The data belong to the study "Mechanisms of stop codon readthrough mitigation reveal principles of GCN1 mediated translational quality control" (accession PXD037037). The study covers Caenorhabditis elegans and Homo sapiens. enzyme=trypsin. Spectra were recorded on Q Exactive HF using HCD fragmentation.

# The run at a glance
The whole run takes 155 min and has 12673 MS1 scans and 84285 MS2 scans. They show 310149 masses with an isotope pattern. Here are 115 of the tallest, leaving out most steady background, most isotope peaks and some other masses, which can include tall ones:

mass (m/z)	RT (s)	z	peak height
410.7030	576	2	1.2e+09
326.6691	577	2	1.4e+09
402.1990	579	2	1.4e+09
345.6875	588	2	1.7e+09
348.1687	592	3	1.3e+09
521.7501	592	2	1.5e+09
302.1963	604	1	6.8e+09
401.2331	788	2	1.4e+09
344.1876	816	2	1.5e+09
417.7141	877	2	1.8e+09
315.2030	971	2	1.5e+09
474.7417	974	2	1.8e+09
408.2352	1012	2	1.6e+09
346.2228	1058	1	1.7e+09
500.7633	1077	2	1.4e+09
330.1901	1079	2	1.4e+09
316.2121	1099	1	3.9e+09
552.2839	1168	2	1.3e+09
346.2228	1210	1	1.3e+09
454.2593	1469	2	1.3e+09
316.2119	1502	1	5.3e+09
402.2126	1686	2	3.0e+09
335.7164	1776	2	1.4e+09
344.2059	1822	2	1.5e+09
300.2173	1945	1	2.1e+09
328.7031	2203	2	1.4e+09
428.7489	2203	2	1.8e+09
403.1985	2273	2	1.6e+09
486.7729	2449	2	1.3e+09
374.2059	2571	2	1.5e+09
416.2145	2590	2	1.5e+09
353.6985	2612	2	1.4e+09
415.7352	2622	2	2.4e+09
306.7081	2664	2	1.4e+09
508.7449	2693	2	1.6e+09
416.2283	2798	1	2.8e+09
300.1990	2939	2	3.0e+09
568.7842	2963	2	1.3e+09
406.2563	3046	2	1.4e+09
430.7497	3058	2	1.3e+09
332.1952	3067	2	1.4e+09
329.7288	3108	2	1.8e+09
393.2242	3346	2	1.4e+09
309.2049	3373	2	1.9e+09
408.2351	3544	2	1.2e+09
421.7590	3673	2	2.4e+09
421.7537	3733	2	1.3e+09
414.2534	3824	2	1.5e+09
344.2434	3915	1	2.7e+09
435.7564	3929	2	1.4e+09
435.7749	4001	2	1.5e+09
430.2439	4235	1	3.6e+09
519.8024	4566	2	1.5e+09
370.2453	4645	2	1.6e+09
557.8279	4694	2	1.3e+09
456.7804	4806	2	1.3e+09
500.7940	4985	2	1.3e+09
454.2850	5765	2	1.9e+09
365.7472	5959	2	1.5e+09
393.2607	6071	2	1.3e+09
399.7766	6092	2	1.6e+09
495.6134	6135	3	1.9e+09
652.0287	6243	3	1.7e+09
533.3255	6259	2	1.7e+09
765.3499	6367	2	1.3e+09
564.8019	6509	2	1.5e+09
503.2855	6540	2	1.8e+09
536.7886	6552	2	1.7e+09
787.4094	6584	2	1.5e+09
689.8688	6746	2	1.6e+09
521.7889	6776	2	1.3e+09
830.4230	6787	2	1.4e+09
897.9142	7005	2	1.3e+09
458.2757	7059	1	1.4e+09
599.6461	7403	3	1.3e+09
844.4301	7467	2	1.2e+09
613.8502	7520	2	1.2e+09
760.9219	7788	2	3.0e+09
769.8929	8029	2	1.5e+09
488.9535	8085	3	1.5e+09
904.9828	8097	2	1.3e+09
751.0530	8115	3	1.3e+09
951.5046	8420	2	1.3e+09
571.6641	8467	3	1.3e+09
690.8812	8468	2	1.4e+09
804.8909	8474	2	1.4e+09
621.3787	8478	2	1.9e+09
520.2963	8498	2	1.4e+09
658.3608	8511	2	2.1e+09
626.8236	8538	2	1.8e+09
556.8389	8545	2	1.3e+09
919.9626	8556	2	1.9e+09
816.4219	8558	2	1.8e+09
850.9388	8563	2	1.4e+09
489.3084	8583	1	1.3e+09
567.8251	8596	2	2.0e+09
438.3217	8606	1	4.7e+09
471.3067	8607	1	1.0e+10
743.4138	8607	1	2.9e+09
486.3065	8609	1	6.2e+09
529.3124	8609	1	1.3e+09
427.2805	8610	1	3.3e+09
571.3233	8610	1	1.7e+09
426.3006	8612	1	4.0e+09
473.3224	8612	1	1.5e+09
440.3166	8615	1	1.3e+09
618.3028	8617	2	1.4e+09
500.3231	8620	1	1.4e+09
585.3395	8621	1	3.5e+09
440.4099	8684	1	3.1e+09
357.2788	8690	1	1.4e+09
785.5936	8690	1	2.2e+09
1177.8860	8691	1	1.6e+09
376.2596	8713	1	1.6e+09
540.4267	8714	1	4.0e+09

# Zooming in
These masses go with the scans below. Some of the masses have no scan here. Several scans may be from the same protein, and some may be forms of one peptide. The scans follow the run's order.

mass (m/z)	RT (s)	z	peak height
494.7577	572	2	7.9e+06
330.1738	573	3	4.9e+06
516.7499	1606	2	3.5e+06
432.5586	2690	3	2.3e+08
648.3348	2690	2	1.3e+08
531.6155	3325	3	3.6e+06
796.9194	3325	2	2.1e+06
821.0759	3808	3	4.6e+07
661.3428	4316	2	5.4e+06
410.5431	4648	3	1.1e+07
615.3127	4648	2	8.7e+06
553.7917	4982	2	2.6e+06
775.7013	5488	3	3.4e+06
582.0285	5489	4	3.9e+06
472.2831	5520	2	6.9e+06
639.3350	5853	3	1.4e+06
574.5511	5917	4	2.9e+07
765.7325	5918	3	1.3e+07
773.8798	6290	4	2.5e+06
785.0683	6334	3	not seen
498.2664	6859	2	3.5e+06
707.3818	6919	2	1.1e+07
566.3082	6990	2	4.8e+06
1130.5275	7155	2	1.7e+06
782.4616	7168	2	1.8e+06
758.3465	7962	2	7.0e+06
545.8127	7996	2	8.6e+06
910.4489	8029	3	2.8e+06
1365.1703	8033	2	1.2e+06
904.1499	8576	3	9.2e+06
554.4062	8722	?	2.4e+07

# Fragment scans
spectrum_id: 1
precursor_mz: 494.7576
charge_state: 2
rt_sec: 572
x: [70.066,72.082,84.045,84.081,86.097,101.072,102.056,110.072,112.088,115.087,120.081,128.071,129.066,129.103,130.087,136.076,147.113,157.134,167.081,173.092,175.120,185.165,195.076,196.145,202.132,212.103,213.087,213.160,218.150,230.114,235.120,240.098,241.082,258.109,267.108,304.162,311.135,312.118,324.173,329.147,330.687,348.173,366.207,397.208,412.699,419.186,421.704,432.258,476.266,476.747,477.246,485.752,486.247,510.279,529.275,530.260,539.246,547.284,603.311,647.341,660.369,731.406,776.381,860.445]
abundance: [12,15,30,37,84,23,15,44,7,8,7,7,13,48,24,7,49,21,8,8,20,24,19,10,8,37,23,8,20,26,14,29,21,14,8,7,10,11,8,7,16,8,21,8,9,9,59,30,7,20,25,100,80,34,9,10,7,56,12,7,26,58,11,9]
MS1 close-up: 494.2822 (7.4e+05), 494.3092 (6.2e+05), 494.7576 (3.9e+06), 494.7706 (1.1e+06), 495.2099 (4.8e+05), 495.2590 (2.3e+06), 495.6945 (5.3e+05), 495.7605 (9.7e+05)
Possible peptides:
  QEAIDREK - very high
Protein: DnaJ homolog subfamily C member 2 (dnj-11, Q94216)
Peaks accounted for: 147.113 is y1; 432.258 is y3; 547.284 is y4; 660.369 is y5; 330.687 is y5++; 731.406 is y6; 366.207 is y6++; 860.445 is y7; 258.109 is b2; 329.147 is b3; 421.704 is b7++; 129.103 is y1-H2O; 130.087 is y1-NH3; 529.275 is y4-H2O; 530.260 is y4-NH3; 240.098 is b2-H2O; 241.082 is b2-NH3; 311.135 is b3-H2O; 312.118 is b3-NH3; 539.246 is b5-H2O; 412.699 is b7-H2O++; 101.072 is a1; 230.114 is a2; 485.752 is p-H2O++; 486.247 is p-NH3++; 84.045 is immonium E-H2O; 84.081 is immonium K-NH3; 86.097 is immonium L/I; 102.056 is immonium E; 112.088 is immonium R-NH3

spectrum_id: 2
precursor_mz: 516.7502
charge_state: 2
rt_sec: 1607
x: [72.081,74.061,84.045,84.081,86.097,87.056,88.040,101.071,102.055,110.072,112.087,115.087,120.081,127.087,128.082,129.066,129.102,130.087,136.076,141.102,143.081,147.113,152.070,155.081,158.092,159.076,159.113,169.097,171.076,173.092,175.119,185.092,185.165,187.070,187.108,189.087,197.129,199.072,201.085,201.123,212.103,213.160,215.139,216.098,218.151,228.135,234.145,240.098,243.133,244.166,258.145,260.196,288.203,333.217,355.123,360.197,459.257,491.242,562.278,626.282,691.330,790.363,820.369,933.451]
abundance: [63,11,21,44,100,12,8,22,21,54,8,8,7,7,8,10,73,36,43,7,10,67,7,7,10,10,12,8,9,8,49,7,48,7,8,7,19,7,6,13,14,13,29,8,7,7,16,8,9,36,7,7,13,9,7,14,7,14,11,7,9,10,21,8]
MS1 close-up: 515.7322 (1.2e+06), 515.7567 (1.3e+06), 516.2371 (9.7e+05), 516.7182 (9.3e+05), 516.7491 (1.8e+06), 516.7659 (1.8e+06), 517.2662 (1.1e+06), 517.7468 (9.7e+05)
Possible peptides:
  ELNNAMANR - very high
Protein: F-actin-capping protein subunit beta (cap-2, P34686)
Peaks accounted for: 175.119 is y1; 360.197 is y3; 491.242 is y4; 562.278 is y5; 790.363 is y7; 243.133 is b2; 158.092 is y1-NH3; 102.055 is a1; 215.139 is a2; 84.045 is immonium E-H2O; 86.097 is immonium L/I; 87.056 is immonium N; 112.087 is immonium R-NH3

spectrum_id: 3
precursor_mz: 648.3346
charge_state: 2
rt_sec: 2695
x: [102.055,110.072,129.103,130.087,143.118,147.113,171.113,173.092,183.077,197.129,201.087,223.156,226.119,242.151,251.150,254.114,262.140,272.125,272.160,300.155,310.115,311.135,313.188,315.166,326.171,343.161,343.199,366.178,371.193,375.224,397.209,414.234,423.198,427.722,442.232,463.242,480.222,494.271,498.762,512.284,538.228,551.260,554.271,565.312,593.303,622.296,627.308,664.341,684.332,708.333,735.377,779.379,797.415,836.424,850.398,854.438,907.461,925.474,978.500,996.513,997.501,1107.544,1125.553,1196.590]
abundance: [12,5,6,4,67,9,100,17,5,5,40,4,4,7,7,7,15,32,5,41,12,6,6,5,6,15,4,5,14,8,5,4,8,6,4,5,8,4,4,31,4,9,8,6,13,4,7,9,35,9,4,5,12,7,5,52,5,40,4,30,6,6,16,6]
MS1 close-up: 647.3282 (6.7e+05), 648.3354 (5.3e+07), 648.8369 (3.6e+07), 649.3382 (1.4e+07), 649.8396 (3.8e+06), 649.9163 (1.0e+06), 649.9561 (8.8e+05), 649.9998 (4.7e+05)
Possible peptides:
  VAEAAGLGDHIDK - very high
Protein: Nascent polypeptide-associated complex subunit alpha (icd-2, Q86S66)
Peaks accounted for: 147.113 is y1; 262.140 is y2; 375.224 is y3; 512.284 is y4; 627.308 is y5; 684.332 is y6; 797.415 is y7; 854.438 is y8; 427.722 is y8++; 925.474 is y9; 463.242 is y9++; 996.513 is y10; 498.762 is y10++; 1125.553 is y11; 1196.590 is y12; 171.113 is b2; 300.155 is b3; 371.193 is b4; 442.232 is b5; 129.103 is y1-H2O; 130.087 is y1-NH3; 494.271 is y4-H2O; 836.424 is y8-H2O; 907.461 is y9-H2O; 978.500 is y10-H2O; 1107.544 is y11-H2O; 554.271 is y11-H2O++; 143.118 is a2; 272.160 is a3; 343.199 is a4; 414.234 is a5; 173.092 is int AE-CO; 183.077 is int AE-H2O; 201.087 is int AE; 223.156 is int HI-CO; 242.151 is int AGL; 251.150 is int HI; 254.114 is int AEA-H2O; 272.125 is int AEA; 310.115 is int GDH; 313.188 is int AAGL; 343.161 is int AEAA; 366.178 is int DHI; 423.198 is int LGDH; 102.055 is immonium E; 110.072 is immonium H

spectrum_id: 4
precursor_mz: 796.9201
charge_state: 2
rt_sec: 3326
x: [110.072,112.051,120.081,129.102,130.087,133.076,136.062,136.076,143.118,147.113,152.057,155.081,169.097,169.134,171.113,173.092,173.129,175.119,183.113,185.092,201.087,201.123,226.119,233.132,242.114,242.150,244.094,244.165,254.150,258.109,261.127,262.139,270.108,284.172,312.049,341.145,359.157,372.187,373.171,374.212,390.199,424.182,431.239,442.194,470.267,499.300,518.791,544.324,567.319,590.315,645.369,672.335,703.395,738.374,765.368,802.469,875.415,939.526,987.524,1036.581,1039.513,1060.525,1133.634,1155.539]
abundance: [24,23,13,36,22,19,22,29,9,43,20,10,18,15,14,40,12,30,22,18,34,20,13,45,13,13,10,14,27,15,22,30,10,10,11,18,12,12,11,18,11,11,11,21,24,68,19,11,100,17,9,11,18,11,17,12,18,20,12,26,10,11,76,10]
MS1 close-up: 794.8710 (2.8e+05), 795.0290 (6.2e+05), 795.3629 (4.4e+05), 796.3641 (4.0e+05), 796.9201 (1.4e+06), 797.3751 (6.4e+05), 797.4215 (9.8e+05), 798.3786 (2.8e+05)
Possible peptides:
  AEGTTPPHVITVQDK - very high
Protein: Ubiquinone biosynthesis monooxygenase COQ6, mitochondrial (coq-6, O01884)
Peaks accounted for: 147.113 is y1; 262.139 is y2; 390.199 is y3; 590.315 is y5; 703.395 is y6; 802.469 is y7; 939.526 is y8; 470.267 is y8++; 1036.581 is y9; 518.791 is y9++; 1133.634 is y10; 567.319 is y10++; 201.087 is b2; 258.109 is b3; 359.157 is b4; 129.102 is y1-H2O; 130.087 is y1-NH3; 372.187 is y3-H2O; 373.171 is y3-NH3; 341.145 is b4-H2O; 442.194 is b5-H2O; 173.092 is a2; 173.129 is int TV-CO; 183.113 is int TV-H2O; 201.123 is int TV; 244.094 is int QD; 431.239 is int PPHV; 544.324 is int PPHVI; 645.369 is int PPHVIT; 110.072 is immonium H

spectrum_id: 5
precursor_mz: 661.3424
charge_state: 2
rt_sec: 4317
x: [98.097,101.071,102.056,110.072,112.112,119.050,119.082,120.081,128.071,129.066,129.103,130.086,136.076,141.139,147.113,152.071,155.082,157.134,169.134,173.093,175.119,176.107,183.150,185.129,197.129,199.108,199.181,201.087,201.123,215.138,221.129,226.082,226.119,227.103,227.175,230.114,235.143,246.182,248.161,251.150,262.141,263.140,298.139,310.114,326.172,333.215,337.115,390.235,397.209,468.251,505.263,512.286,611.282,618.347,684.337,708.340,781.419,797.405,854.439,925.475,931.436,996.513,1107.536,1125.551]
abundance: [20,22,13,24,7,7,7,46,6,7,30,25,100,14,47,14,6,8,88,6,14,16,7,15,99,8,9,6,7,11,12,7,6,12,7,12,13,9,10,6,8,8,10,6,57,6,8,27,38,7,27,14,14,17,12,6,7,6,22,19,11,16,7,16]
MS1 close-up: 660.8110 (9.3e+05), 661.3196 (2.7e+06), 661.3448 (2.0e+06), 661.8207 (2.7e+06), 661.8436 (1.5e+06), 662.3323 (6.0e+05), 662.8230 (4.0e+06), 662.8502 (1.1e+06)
Compared with scan 3, this peptide measures about 26.02 Da heavier. Shared peaks include that scan's y1, y2, y4, y6, y8, y9, y10 and y11. Moved by the same mass: scan 3's b2 to 197.129, b3 to 326.172, b4 to 397.209, b5 to 468.251.
Possible peptides:
  [+26.0157]-VAEAAGLGDHIDK - high
Protein: Nascent polypeptide-associated complex subunit alpha (icd-2, Q86S66)
Peaks accounted for: 147.113 is y1; 262.141 is y2; 512.286 is y4; 684.337 is y6; 854.439 is y8; 925.475 is y9; 996.513 is y10; 1125.551 is y11; 197.129 is b2; 326.172 is b3; 397.209 is b4; 468.251 is b5; 129.103 is y1-H2O; 130.086 is y1-NH3; 1107.536 is y11-H2O; 98.097 is a1; 169.134 is a2; 101.071 is int AG-CO; 129.066 is int AG; 173.093 is int AE-CO; 201.087 is int AE; 251.150 is int HI; 310.114 is int GDH; 102.056 is immonium E; 110.072 is immonium H

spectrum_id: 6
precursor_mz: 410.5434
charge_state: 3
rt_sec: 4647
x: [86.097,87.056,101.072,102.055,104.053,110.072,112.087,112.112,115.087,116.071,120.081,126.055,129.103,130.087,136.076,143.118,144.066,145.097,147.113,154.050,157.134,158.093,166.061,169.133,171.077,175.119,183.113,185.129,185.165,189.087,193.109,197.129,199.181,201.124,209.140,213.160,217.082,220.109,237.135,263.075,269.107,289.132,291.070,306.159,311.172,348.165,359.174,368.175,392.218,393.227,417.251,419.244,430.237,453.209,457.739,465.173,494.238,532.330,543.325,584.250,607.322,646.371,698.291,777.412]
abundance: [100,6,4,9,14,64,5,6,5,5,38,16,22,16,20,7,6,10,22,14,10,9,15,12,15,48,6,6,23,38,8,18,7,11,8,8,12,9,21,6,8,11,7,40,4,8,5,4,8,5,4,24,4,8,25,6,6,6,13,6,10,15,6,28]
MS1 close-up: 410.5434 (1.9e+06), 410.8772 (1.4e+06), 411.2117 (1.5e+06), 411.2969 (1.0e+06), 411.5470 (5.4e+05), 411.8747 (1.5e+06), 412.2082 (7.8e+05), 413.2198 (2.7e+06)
Possible peptides:
  SEVHMNLIMR - very high
Protein: Polysaccharide biosynthesis domain-containing protein (CELE_Y54E5A.5, Q9XWK2)
Peaks accounted for: 175.119 is y1; 306.159 is y2; 419.244 is y3; 532.330 is y4; 646.371 is y5; 777.412 is y6; 457.739 is y7++; 217.082 is b2; 453.209 is b4; 584.250 is b5; 698.291 is b6; 158.093 is y1-NH3; 289.132 is y2-NH3; 189.087 is a2; 209.140 is int VH-CO; 237.135 is int VH; 269.107 is int HM; 359.174 is int MNL; 368.175 is int VHM; 86.097 is immonium L/I; 87.056 is immonium N; 102.055 is immonium E; 104.053 is immonium M; 110.072 is immonium H; 112.087 is immonium R-NH3

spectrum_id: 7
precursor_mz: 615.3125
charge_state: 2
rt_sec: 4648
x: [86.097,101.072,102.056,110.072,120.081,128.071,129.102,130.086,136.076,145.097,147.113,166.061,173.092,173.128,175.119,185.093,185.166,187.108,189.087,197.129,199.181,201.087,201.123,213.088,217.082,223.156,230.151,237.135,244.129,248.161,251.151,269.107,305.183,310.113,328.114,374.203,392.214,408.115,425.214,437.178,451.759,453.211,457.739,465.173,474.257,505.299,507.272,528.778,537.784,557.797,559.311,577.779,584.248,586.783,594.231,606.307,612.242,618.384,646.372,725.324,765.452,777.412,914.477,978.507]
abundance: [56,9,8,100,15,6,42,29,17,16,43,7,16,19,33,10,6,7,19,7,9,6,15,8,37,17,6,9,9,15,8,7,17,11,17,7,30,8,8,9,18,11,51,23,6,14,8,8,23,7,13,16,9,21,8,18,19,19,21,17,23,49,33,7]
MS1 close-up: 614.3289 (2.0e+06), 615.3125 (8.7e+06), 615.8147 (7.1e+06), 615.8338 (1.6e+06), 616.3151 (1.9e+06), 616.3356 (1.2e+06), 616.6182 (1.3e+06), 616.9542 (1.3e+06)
Same neutral mass as scan 6, in a different charge state and at about the same time. The peaks in common include that scan's b2, b4, b5, y1, y5, y6 and y7++.
Possible peptides:
  SEVHMNLIMR - very high
Protein: Polysaccharide biosynthesis domain-containing protein (CELE_Y54E5A.5, Q9XWK2)
Peaks accounted for: 175.119 is y1; 646.372 is y5; 777.412 is y6; 914.477 is y7; 457.739 is y7++; 507.272 is y8++; 217.082 is b2; 453.211 is b4; 584.248 is b5; 189.087 is a2; 425.214 is a4; 606.307 is p-H2O++; 86.097 is immonium L/I; 102.056 is immonium E; 110.072 is immonium H

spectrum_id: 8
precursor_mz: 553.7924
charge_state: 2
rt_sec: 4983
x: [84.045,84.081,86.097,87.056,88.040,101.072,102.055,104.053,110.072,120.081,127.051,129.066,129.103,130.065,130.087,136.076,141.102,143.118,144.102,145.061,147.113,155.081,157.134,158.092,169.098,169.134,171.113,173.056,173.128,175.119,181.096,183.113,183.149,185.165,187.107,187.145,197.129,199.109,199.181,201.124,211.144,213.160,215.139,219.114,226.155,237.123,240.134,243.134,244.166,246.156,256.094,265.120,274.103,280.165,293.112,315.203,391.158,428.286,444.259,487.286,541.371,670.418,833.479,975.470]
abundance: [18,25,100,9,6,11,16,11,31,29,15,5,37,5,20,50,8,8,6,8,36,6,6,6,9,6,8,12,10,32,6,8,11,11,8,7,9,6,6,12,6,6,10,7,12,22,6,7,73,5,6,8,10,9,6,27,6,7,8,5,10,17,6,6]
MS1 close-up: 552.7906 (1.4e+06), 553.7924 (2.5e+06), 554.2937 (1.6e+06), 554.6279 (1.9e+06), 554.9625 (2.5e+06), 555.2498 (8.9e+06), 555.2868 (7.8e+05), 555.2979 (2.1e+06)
Possible peptides:
  GDTYELLAPK - very high
Protein: ACB domain-containing protein (maa-1, Q9XTZ5)
Peaks accounted for: 147.113 is y1; 244.166 is y2; 315.203 is y3; 428.286 is y4; 541.371 is y5; 670.418 is y6; 833.479 is y7; 173.056 is b2; 274.103 is b3; 129.103 is y1-H2O; 130.087 is y1-NH3; 226.155 is y2-H2O; 256.094 is b3-H2O; 145.061 is a2; 141.102 is int AP-CO; 169.098 is int AP; 215.139 is int EL-CO; 237.123 is int TY-CO; 243.134 is int EL; 265.120 is int TY; 293.112 is int YE; 84.045 is immonium E-H2O; 84.081 is immonium K-NH3; 86.097 is immonium L/I; 88.040 is immonium D; 102.055 is immonium E; 136.076 is immonium Y

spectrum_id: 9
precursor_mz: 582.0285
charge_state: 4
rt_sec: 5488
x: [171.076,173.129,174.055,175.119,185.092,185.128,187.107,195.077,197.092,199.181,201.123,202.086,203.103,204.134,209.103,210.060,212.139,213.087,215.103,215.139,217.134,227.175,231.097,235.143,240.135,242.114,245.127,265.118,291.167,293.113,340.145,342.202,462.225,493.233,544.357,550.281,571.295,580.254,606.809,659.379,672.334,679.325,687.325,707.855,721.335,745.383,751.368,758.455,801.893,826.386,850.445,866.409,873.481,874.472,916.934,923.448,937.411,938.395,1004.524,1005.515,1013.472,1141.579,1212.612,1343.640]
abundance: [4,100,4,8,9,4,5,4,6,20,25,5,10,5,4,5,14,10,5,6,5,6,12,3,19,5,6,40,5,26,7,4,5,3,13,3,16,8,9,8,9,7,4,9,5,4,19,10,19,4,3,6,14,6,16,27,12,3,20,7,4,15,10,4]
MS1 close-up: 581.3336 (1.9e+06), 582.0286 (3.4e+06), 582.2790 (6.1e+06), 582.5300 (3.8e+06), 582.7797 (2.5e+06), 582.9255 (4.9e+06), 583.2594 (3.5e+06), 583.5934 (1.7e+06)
Possible peptides:
  TVYETETSAMAHMDVDQIRK - very high
Protein: Trans-sialidase (unc-44, Q17489)
Peaks accounted for: 544.357 is y4; 659.379 is y5; 758.455 is y6; 873.481 is y7; 1004.524 is y8; 1141.579 is y9; 571.295 is y9++; 1212.612 is y10; 606.809 is y10++; 1343.640 is y11; 672.334 is y11++; 707.855 is y12++; 751.368 is y13++; 801.893 is y14++; 866.409 is y15++; 916.934 is y16++; 201.123 is b2; 493.233 is b4; 173.129 is a2; 187.107 is int DV-CO; 203.103 is int ET-CO; 209.103 is int AH; 213.087 is int ET-H2O; 215.103 is int DV; 231.097 is int ET; 265.118 is int YE-CO; 293.113 is int YE; 340.145 is int MAH

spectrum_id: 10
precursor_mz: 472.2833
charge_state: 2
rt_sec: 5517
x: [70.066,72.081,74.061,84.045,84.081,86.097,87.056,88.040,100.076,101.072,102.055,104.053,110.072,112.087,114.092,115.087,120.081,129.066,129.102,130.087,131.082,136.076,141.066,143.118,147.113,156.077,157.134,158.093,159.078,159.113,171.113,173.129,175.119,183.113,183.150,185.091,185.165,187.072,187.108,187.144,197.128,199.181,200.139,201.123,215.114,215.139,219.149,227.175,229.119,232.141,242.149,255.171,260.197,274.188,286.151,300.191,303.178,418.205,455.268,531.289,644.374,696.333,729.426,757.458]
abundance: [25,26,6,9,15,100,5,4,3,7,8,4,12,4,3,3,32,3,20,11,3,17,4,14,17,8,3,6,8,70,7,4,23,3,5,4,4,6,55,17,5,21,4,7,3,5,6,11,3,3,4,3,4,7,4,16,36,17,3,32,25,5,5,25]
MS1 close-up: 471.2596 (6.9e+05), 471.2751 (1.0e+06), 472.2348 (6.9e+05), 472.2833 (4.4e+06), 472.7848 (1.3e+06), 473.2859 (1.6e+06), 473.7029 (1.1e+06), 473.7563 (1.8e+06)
Possible peptides:
  SVLLLDAGR - very high
Protein: Ubiquinone biosynthesis monooxygenase COQ6, mitochondrial (coq-6, O01884)
Peaks accounted for: 175.119 is y1; 232.141 is y2; 303.178 is y3; 418.205 is y4; 531.289 is y5; 644.374 is y6; 757.458 is y7; 187.108 is b2; 300.191 is b3; 158.093 is y1-NH3; 215.114 is y2-NH3; 286.151 is y3-NH3; 159.113 is a2; 101.072 is int AG-CO; 129.066 is int AG; 159.078 is int DA-CO; 187.072 is int DA; 199.181 is int LL-CO; 201.123 is int LD-CO; 227.175 is int LL; 229.119 is int LD; 72.081 is immonium V; 86.097 is immonium L/I; 88.040 is immonium D; 112.087 is immonium R-NH3

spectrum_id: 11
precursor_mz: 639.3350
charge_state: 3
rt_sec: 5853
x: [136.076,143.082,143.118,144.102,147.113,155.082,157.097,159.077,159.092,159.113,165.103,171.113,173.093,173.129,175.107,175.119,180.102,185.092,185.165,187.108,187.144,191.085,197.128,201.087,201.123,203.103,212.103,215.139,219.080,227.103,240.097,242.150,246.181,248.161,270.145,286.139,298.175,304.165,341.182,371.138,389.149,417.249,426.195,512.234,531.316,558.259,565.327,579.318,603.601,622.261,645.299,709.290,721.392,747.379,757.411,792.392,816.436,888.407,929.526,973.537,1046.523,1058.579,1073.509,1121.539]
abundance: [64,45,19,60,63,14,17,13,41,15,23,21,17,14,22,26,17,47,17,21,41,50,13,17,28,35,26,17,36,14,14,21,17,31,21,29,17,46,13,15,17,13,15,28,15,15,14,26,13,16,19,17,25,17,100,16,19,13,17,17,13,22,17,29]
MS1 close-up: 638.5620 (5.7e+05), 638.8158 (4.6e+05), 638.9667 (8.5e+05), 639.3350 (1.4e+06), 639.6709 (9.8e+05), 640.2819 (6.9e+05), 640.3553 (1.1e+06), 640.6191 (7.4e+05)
Possible peptides:
  TTLQQDSNVINHFAVTK - high
Protein: Protein TALPID3 (CELE_F26G5.1, H2KYD9)
Peaks accounted for: 147.113 is y1; 248.161 is y2; 816.436 is y7; 929.526 is y8; 203.103 is b2; 888.407 is b8; 201.123 is y4-NH3++; 792.392 is y14-NH3++; 185.092 is b2-H2O; 298.175 is b3-H2O; 175.107 is a2

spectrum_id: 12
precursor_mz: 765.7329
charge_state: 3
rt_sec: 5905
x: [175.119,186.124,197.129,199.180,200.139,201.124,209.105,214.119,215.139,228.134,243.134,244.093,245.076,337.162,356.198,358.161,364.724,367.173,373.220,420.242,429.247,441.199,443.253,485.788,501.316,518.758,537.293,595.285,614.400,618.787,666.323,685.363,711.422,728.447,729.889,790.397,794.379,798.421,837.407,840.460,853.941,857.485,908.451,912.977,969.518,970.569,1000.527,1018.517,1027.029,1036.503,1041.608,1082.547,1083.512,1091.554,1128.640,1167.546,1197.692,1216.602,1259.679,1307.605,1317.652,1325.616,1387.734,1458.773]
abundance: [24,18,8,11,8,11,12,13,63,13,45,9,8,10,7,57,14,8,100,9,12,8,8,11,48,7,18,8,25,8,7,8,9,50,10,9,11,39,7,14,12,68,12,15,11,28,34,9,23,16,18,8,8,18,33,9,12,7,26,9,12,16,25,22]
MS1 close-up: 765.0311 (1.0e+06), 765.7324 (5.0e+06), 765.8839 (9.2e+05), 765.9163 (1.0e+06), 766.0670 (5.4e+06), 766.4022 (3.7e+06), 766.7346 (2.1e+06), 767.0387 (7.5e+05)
Possible peptides:
  IEDLTQHAQMSAIENLKPTR - very high
Protein: Nascent polypeptide-associated complex subunit alpha (icd-2, Q86S66)
Peaks accounted for: 175.119 is y1; 373.220 is y3; 501.316 is y4; 614.400 is y5; 728.447 is y6; 364.724 is y6++; 857.485 is y7; 429.247 is y7++; 970.569 is y8; 485.788 is y8++; 1041.608 is y9; 1128.640 is y10; 1259.679 is y11; 1387.734 is y12; 1458.773 is y13; 729.889 is y13++; 798.421 is y14++; 912.977 is y16++; 969.518 is y17++; 1027.029 is y18++; 1091.554 is y19++; 243.134 is b2; 358.161 is b3; 837.407 is b7; 908.451 is b8; 1036.503 is b9; 518.758 is b9++; 1167.546 is b10; 1325.616 is b12; 356.198 is y3-NH3; 711.422 is y6-NH3; 840.460 is y7-NH3; 420.242 is y7-H2O++; 685.363 is y12-H2O++; 853.941 is y15-NH3++; 1018.517 is y18-NH3++; 1082.547 is y19-H2O++; 618.787 is b11-H2O++; 1307.605 is b12-H2O; 215.139 is a2; 200.139 is int NL-CO; 209.105 is int HA; 228.134 is int NL; 244.093 is int EN; 245.076 is int ED; 337.162 is int QHA; 367.173 is int TQH

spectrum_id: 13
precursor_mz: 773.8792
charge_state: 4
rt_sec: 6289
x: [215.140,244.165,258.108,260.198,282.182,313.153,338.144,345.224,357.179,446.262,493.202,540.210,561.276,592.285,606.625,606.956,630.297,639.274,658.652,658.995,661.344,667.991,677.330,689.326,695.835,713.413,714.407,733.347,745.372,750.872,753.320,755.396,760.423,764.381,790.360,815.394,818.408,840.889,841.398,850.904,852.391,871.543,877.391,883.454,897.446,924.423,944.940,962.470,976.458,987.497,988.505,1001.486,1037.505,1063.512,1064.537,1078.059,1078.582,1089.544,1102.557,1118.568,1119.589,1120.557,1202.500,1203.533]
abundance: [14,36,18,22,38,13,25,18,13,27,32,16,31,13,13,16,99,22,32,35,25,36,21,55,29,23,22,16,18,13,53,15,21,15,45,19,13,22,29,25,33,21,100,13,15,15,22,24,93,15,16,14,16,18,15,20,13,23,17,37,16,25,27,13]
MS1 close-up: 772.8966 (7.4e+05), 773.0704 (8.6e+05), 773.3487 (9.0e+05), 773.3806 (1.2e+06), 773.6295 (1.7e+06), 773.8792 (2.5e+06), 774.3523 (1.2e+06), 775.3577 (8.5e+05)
Possible peptides:
  AHESDVNVISWNRHENLIVSGGDDGELK as its M+2 isotope - very high
Protein: Glutamate-rich WD repeat-containing protein 1 (grwd-1, Q9N393)
Peaks accounted for: 260.198 is y2; 446.262 is y4; 733.347 is y7; 790.360 is y8; 877.391 is y9; 976.458 is y10; 1089.544 is y11; 1063.512 is y19++; 338.144 is b3; 540.210 is b5; 639.274 is b6; 753.320 is b7; 852.391 is b8; 592.285 is b15+++; 944.940 is b16++; 630.297 is b16+++; 1001.486 is b17++; 667.991 is b17+++; 357.179 is int ENL

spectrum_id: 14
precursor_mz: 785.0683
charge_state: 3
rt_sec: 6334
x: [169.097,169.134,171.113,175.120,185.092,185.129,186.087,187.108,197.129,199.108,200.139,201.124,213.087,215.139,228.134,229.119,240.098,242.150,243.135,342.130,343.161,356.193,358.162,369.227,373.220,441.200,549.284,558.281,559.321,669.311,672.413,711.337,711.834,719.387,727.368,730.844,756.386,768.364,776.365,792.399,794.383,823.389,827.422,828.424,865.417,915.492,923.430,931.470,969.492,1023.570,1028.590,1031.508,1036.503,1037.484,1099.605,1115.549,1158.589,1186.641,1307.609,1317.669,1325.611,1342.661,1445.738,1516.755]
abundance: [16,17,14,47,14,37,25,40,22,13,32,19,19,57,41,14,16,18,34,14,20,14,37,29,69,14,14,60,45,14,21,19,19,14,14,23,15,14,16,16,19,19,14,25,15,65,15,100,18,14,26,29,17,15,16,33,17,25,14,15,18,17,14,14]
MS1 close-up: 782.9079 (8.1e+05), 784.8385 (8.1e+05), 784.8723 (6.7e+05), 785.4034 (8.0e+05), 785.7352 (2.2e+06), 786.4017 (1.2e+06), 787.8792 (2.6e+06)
Compared with scan 12, the neutral mass is about 58.01 Da heavier. The peaks in common include scan 12's b2, b3, b9, b12, y1 and y3. Moved by the same mass: that scan's y4 to 559.321, y5 to 672.413, y7 to 915.492, y8 to 1028.590, y9 to 1099.605.
Possible peptides:
  IEDLTQHAQMSAIENLK[+58.0055]PTR - moderate
Protein: Nascent polypeptide-associated complex subunit alpha (icd-2, Q86S66), if the peptide is right
Peaks accounted for: 175.120 is y1; 373.220 is y3; 559.321 is y4; 672.413 is y5; 915.492 is y7; 1028.590 is y8; 1099.605 is y9; 1186.641 is y10; 1317.669 is y11; 1445.738 is y12; 1516.755 is y13; 827.422 is y14++; 243.135 is b2; 358.162 is b3; 1036.503 is b9; 1325.611 is b12; 356.193 is y3-NH3; 1307.609 is b12-H2O; 711.337 is b13-NH3++; 215.139 is a2; 711.834 is b13-NH3++ iso1

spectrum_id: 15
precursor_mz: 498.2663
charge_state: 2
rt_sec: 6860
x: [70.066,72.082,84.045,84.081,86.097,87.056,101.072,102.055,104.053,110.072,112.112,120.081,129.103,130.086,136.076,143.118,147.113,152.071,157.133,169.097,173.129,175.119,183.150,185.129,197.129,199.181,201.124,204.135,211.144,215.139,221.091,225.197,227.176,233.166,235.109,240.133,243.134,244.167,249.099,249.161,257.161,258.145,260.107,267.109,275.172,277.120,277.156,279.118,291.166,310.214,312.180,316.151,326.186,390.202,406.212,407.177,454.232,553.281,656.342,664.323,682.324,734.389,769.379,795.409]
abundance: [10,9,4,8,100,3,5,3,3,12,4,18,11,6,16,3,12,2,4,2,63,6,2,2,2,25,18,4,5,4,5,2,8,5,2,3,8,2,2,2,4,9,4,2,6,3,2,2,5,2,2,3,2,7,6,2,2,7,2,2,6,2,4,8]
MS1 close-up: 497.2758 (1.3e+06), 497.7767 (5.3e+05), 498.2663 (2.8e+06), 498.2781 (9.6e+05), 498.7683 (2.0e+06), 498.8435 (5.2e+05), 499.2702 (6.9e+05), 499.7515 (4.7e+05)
Possible peptides:
  SLLEFMQK - very high
Protein: RNA helicase (sacy-1, Q9N5K1)
Peaks accounted for: 147.113 is y1; 275.172 is y2; 406.212 is y3; 553.281 is y4; 682.324 is y5; 795.409 is y6; 201.124 is b2; 129.103 is y1-H2O; 130.086 is y1-NH3; 257.161 is y2-H2O; 258.145 is y2-NH3; 173.129 is a2; 199.181 is int LL-CO; 215.139 is int LE-CO; 227.176 is int LL; 243.134 is int LE; 260.107 is int MQ; 277.120 is int EF; 279.118 is int FM; 390.202 is int LEF; 407.177 is int FMQ; 84.045 is immonium E-H2O; 84.081 is immonium K-NH3; 86.097 is immonium L/I; 101.072 is immonium Q; 102.055 is immonium E; 104.053 is immonium M; 120.081 is immonium F

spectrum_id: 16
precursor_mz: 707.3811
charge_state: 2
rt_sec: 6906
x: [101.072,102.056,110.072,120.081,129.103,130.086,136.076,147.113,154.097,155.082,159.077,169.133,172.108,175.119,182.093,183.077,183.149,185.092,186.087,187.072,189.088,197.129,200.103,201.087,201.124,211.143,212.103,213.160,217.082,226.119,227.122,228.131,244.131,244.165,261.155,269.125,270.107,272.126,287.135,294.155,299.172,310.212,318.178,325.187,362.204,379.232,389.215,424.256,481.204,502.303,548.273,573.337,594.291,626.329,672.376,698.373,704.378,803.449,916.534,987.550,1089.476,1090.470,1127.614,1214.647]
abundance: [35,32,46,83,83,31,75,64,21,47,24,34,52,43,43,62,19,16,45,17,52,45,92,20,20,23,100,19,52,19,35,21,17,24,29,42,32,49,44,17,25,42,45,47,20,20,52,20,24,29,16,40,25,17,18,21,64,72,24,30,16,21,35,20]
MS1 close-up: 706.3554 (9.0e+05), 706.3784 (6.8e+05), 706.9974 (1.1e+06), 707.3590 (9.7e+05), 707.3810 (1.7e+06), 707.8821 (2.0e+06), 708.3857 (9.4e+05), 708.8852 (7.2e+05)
Possible peptides:
  QASPNIVMALAGNK - very high
Protein: small monomeric GTPase (rab-5, P91857)
Peaks accounted for: 147.113 is y1; 261.155 is y2; 318.178 is y3; 389.215 is y4; 502.303 is y5; 573.337 is y6; 704.378 is y7; 803.449 is y8; 916.534 is y9; 1127.614 is y11; 1214.647 is y12; 200.103 is b2; 287.135 is b3; 129.103 is y1-H2O; 130.086 is y1-NH3; 244.131 is y2-NH3; 182.093 is b2-H2O; 183.077 is b2-NH3; 269.125 is b3-H2O; 270.107 is b3-NH3; 481.204 is b5-NH3; 594.291 is b6-NH3; 101.072 is a1; 172.108 is a2; 698.373 is p-H2O++; 159.077 is int AS; 185.092 is int SP; 212.103 is int PN; 213.160 is int IV; 325.187 is int PNI; 424.256 is int PNIV; 626.329 is int PNIVMA

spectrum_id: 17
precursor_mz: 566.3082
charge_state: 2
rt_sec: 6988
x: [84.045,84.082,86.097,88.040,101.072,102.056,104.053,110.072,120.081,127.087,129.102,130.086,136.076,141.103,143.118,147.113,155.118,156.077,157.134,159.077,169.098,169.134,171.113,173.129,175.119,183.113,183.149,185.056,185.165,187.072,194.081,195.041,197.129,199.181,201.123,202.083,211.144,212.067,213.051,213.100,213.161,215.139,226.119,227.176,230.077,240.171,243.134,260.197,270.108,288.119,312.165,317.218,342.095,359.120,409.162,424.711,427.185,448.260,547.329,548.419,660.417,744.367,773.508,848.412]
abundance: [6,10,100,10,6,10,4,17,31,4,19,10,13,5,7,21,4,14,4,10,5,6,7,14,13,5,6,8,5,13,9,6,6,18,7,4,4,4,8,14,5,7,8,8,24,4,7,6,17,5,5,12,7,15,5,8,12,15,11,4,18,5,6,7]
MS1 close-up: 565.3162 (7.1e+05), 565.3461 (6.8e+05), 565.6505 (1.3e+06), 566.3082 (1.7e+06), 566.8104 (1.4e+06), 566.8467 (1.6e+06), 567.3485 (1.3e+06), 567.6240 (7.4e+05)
Possible peptides:
  DNEIIVMGLK - very high
Protein: Glutamate-rich WD repeat-containing protein 1 (grwd-1, Q9N393)
Peaks accounted for: 147.113 is y1; 260.197 is y2; 317.218 is y3; 448.260 is y4; 547.329 is y5; 660.417 is y6; 230.077 is b2; 359.120 is b3; 129.102 is y1-H2O; 130.086 is y1-NH3; 212.067 is b2-H2O; 213.051 is b2-NH3; 342.095 is b3-NH3; 88.040 is a1; 202.083 is a2; 143.118 is int GL-CO; 171.113 is int GL; 185.165 is int IV-CO; 199.181 is int II-CO; 213.161 is int IV; 215.139 is int EI-CO; 227.176 is int II; 243.134 is int EI; 84.045 is immonium E-H2O; 84.082 is immonium K-NH3; 86.097 is immonium L/I; 102.056 is immonium E; 104.053 is immonium M

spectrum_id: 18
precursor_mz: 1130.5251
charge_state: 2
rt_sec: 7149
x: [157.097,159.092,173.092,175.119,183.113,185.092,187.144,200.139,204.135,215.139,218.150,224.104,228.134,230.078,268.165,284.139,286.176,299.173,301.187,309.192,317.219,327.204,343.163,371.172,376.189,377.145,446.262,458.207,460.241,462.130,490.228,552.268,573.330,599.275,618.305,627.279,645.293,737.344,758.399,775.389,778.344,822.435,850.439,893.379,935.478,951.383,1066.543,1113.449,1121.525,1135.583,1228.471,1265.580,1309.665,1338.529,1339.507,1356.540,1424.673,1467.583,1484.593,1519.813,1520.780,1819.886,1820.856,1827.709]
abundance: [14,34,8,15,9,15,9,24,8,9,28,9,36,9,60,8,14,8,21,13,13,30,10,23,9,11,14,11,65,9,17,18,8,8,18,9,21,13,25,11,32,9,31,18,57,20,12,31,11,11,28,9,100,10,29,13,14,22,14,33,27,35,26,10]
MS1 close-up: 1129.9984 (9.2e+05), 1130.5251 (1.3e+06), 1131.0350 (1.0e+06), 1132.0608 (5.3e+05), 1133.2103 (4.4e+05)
Possible peptides:
  SPWSNTYDPPLEDGQLPSEK - high
Protein: F-actin-capping protein subunit beta (cap-2, P34686)
Peaks accounted for: 460.241 is y4; 573.330 is y5; 758.399 is y7; 1309.665 is y12; 1424.673 is y13; 185.092 is b2; 371.172 is b3; 458.207 is b4; 951.383 is b8; 157.097 is a2; 1121.525 is p-H2O++; 299.173 is int GQL; 552.268 is int PPLED; 159.092 is immonium W

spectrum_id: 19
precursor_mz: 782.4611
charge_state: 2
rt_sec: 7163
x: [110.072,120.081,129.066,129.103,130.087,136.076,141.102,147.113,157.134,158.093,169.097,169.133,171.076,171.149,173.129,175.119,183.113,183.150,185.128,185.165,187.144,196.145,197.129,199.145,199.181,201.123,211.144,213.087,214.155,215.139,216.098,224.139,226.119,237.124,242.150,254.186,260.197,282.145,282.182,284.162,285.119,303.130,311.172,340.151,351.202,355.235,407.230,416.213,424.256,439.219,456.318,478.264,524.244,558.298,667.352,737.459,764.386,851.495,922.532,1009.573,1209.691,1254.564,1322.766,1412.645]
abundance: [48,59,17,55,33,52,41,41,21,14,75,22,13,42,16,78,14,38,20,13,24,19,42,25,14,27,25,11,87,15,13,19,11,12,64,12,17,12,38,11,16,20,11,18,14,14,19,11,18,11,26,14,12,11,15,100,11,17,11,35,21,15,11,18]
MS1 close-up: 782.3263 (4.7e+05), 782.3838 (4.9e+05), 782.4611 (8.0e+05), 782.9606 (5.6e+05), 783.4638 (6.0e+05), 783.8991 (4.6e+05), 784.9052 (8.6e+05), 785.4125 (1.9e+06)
Possible peptides:
  QIISISANPPSPVIK - very high
Protein: Acyl-CoA synthetase 7 (acs-7, Q17577)
Peaks accounted for: 147.113 is y1; 260.197 is y2; 456.318 is y4; 737.459 is y7; 851.495 is y8; 922.532 is y9; 1009.573 is y10; 1209.691 is y12; 1322.766 is y13; 242.150 is b2; 355.235 is b3; 129.103 is y1-H2O; 130.087 is y1-NH3; 224.139 is b2-H2O; 424.256 is b4-H2O; 214.155 is a2; 282.145 is int PPS; 284.162 is int SPV; 478.264 is int PPSPV

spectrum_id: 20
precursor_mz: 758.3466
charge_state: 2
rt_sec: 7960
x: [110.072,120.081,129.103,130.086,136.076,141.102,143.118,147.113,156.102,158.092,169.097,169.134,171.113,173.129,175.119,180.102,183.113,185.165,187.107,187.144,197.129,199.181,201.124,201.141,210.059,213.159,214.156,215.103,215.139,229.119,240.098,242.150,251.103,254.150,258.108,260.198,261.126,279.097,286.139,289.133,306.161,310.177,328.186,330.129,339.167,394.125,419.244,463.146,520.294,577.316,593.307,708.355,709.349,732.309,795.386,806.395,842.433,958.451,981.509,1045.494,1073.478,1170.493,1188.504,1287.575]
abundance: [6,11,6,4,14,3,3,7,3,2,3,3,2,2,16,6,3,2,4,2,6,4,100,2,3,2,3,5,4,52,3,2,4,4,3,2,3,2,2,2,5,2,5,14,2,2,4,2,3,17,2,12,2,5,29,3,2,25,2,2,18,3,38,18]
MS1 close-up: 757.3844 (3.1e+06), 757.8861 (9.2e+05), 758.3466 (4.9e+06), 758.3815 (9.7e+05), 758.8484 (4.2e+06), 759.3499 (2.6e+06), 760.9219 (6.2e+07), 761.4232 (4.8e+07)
Possible peptides:
  DIVDDYSMGTLMR - very high
Protein: Polysaccharide biosynthesis domain-containing protein (CELE_Y54E5A.5, Q9XWK2)
Peaks accounted for: 175.119 is y1; 306.161 is y2; 419.244 is y3; 520.294 is y4; 577.316 is y5; 708.355 is y6; 795.386 is y7; 958.451 is y8; 1073.478 is y9; 1188.504 is y10; 1287.575 is y11; 229.119 is b2; 328.186 is b3; 158.092 is y1-NH3; 289.133 is y2-NH3; 1170.493 is y10-H2O; 310.177 is b3-H2O; 201.124 is a2; 185.165 is int IV-CO; 187.107 is int VD-CO; 187.144 is int TL-CO; 197.129 is int TL-H2O; 213.159 is int IV; 215.103 is int VD; 215.139 is int TL; 251.103 is int YS; 279.097 is int DY; 330.129 is int VDD; 394.125 is int DDY; 136.076 is immonium Y

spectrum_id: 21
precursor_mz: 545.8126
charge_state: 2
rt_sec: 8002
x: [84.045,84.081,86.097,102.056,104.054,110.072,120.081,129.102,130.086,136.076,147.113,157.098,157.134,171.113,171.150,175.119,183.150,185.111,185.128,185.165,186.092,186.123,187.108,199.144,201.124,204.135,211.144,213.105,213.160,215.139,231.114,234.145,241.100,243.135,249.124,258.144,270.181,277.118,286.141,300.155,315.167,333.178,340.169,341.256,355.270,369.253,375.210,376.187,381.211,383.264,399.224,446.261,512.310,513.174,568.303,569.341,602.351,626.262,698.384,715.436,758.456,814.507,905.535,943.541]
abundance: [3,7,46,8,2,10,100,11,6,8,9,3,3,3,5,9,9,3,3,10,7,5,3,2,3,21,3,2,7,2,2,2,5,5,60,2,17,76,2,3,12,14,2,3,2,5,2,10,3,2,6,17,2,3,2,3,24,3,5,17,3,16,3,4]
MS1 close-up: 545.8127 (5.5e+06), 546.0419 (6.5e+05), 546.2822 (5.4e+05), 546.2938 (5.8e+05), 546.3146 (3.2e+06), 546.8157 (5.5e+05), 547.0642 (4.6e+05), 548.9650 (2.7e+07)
Possible peptides:
  FEVLGVLEGK - very high
Protein: ACB domain-containing protein (maa-1, Q9XTZ5)
Peaks accounted for: 147.113 is y1; 204.135 is y2; 333.178 is y3; 446.261 is y4; 602.351 is y6; 715.436 is y7; 814.507 is y8; 943.541 is y9; 277.118 is b2; 376.187 is b3; 129.102 is y1-H2O; 130.086 is y1-NH3; 186.123 is y2-H2O; 187.108 is y2-NH3; 315.167 is y3-H2O; 249.124 is a2; 157.098 is int GV; 171.113 is int LG; 185.165 is int VL-CO; 213.160 is int VL; 215.139 is int LE-CO; 243.135 is int LE; 270.181 is int VLG; 300.155 is int LEG; 369.253 is int VLGV; 383.264 is int LGVL; 399.224 is int EVLG; 84.045 is immonium E-H2O; 84.081 is immonium K-NH3; 86.097 is immonium L/I; 102.056 is immonium E; 120.081 is immonium F

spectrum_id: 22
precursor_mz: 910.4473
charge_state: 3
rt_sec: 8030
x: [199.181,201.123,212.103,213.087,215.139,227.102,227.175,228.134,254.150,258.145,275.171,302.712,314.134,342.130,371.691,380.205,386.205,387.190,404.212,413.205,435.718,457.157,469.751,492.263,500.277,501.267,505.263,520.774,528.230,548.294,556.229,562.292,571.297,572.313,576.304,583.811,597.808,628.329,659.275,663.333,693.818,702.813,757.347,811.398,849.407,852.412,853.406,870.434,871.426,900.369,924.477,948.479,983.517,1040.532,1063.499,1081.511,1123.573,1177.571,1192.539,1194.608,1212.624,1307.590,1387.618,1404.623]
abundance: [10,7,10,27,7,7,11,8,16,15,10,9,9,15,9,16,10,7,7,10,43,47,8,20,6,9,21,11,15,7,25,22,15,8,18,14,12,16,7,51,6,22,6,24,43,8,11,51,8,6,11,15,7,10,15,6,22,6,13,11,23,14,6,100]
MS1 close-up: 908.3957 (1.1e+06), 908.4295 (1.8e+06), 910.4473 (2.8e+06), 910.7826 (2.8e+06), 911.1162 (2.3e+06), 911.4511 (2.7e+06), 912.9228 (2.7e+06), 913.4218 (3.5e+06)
Possible peptides:
  LPSTTQNQLGTALPDEDVWSATEQK - very high
Protein: DnaJ homolog subfamily C member 2 (dnj-11, Q94216)
Peaks accounted for: 275.171 is y2; 404.212 is y3; 505.263 is y4; 576.304 is y5; 663.333 is y6; 849.407 is y7; 948.479 is y8; 1063.499 is y9; 1192.539 is y10; 1307.590 is y11; 1404.623 is y12; 702.813 is y12++; 500.277 is b5; 628.329 is b6; 870.434 is b8; 983.517 is b9; 1040.532 is b10; 1212.624 is b12; 258.145 is y2-NH3; 386.205 is y3-H2O; 387.190 is y3-NH3; 1387.618 is y12-NH3; 693.818 is y12-H2O++; 852.412 is b8-H2O; 853.406 is b8-NH3; 1123.573 is b11-H2O; 1194.608 is b12-H2O; 213.087 is int PD; 342.130 is int PDE; 457.157 is int PDED; 556.229 is int PDEDV

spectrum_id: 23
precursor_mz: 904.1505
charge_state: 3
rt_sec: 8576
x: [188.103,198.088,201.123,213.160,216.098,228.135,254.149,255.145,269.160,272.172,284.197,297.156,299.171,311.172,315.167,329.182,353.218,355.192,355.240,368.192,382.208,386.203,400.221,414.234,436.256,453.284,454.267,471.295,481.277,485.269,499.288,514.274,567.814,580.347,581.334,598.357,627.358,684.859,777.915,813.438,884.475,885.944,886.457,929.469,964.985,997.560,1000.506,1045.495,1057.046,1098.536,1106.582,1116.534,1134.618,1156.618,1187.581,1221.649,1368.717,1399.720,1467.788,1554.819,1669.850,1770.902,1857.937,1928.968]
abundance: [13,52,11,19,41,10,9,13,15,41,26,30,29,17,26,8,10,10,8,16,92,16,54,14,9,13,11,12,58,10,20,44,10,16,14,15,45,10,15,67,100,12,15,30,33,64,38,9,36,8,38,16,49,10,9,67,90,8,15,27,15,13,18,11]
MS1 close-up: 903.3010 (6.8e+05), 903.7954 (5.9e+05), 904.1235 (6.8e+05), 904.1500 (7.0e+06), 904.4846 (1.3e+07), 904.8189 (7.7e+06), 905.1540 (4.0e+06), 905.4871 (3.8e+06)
Possible peptides:
  AINTVVLAASTDSVFSHLAWINQPR - very high
Protein: Peroxiredoxin prdx-2 (prdx-2, A0A0K3AUJ9)
Peaks accounted for: 272.172 is y2; 514.274 is y4; 627.358 is y5; 813.438 is y6; 884.475 is y7; 997.560 is y8; 1134.618 is y9; 567.814 is y9++; 1221.649 is y10; 1368.717 is y11; 684.859 is y11++; 1467.788 is y12; 1554.819 is y13; 777.915 is y13++; 1669.850 is y14; 1770.902 is y15; 885.944 is y15++; 1857.937 is y16; 929.469 is y16++; 1928.968 is y17; 964.985 is y17++; 1000.506 is y18++; 1057.046 is y19++; 1106.582 is y20++; 299.171 is b3; 400.221 is b4; 499.288 is b5; 598.357 is b6; 1156.618 is b12; 255.145 is y2-NH3; 382.208 is b4-H2O; 481.277 is b5-H2O; 580.347 is b6-H2O; 581.334 is b6-NH3; 471.295 is a5; 188.103 is int NT-CO; 198.088 is int NT-H2O; 201.123 is int TV; 213.160 is int VL; 216.098 is int NT; 228.135 is int IN; 284.197 is int VLA; 297.156 is int NTV-H2O; 311.172 is int INT-H2O; 315.167 is int NTV; 329.182 is int INT; 414.234 is int NTVV

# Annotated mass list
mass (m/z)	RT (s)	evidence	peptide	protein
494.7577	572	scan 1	QEAIDREK	dnj-11
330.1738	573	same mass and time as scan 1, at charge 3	QEAIDREK	dnj-11
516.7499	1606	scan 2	ELNNAMANR	cap-2
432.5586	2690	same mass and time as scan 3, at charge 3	VAEAAGLGDHIDK	icd-2
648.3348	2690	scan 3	VAEAAGLGDHIDK	icd-2
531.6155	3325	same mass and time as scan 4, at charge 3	AEGTTPPHVITVQDK	coq-6
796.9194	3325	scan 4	AEGTTPPHVITVQDK	coq-6
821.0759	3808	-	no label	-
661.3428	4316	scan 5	[+26.0157]-VAEAAGLGDHIDK	icd-2
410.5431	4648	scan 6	SEVHMNLIMR	Polysaccharide biosynthesis domain-containing protein (Q9XWK2)
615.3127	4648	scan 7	SEVHMNLIMR	Polysaccharide biosynthesis domain-containing protein (Q9XWK2)
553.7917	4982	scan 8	GDTYELLAPK	maa-1
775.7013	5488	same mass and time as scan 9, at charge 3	TVYETETSAMAHMDVDQIRK	unc-44
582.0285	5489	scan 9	TVYETETSAMAHMDVDQIRK	unc-44
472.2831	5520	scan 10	SVLLLDAGR	coq-6
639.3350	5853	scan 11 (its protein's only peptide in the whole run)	TTLQQDSNVINHFAVTK	Protein TALPID3 (H2KYD9) (rests on one peptide)
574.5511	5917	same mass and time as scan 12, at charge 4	IEDLTQHAQMSAIENLKPTR	icd-2
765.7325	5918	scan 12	IEDLTQHAQMSAIENLKPTR	icd-2
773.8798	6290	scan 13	AHESDVNVISWNRHENLIVSGGDDGELK as its M+2 isotope	grwd-1
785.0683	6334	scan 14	IEDLTQHAQMSAIENLK[+58.0055]PTR (uncertain)	icd-2, if the peptide is right
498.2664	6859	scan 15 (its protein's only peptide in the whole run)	SLLEFMQK	sacy-1 (rests on one peptide)
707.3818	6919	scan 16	QASPNIVMALAGNK	rab-5
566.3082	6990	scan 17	DNEIIVMGLK	grwd-1
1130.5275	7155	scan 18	SPWSNTYDPPLEDGQLPSEK	cap-2
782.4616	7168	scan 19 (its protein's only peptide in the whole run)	QIISISANPPSPVIK	acs-7 (rests on one peptide)
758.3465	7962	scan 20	DIVDDYSMGTLMR	Polysaccharide biosynthesis domain-containing protein (Q9XWK2)
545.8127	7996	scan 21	FEVLGVLEGK	maa-1
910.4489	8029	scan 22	LPSTTQNQLGTALPDEDVWSATEQK	dnj-11
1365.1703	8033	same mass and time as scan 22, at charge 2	LPSTTQNQLGTALPDEDVWSATEQK	dnj-11
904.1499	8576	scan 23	AINTVVLAASTDSVFSHLAWINQPR	prdx-2
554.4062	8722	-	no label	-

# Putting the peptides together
- Scans 1 and 22: 2 peptides of DnaJ homolog subfamily C member 2 (dnj-11, Q94216). These scans cover residues 316-323 and 518-542 of its 589 residues.
- Scans 2 and 18: 2 peptides of F-actin-capping protein subunit beta (cap-2, P34686). These scans cover residues 73-92 and 260-268 of its 270 residues.
- Scans 3, 5 and 12: 2 peptides of Nascent polypeptide-associated complex subunit alpha (icd-2, Q86S66). These scans cover residues 39-51 and 114-133 of its 195 residues. Scan 14 may belong here too.
- Scans 4 and 10: 2 peptides of Ubiquinone biosynthesis monooxygenase COQ6, mitochondrial (coq-6, O01884). These scans cover residues 46-54 and 308-322 of its 451 residues.
- Scans 6, 7 and 20: 2 peptides of Polysaccharide biosynthesis domain-containing protein (CELE_Y54E5A.5, Q9XWK2). These scans cover residues 28-37 and 91-103 of its 153 residues.
- Scans 8 and 21: 2 peptides of ACB domain-containing protein (maa-1, Q9XTZ5). These scans cover residues 99-118 of its 266 residues.
- Scans 13 and 17: 2 peptides of Glutamate-rich WD repeat-containing protein 1 (grwd-1, Q9N393). These scans cover residues 110-119 and 320-347 of its 453 residues.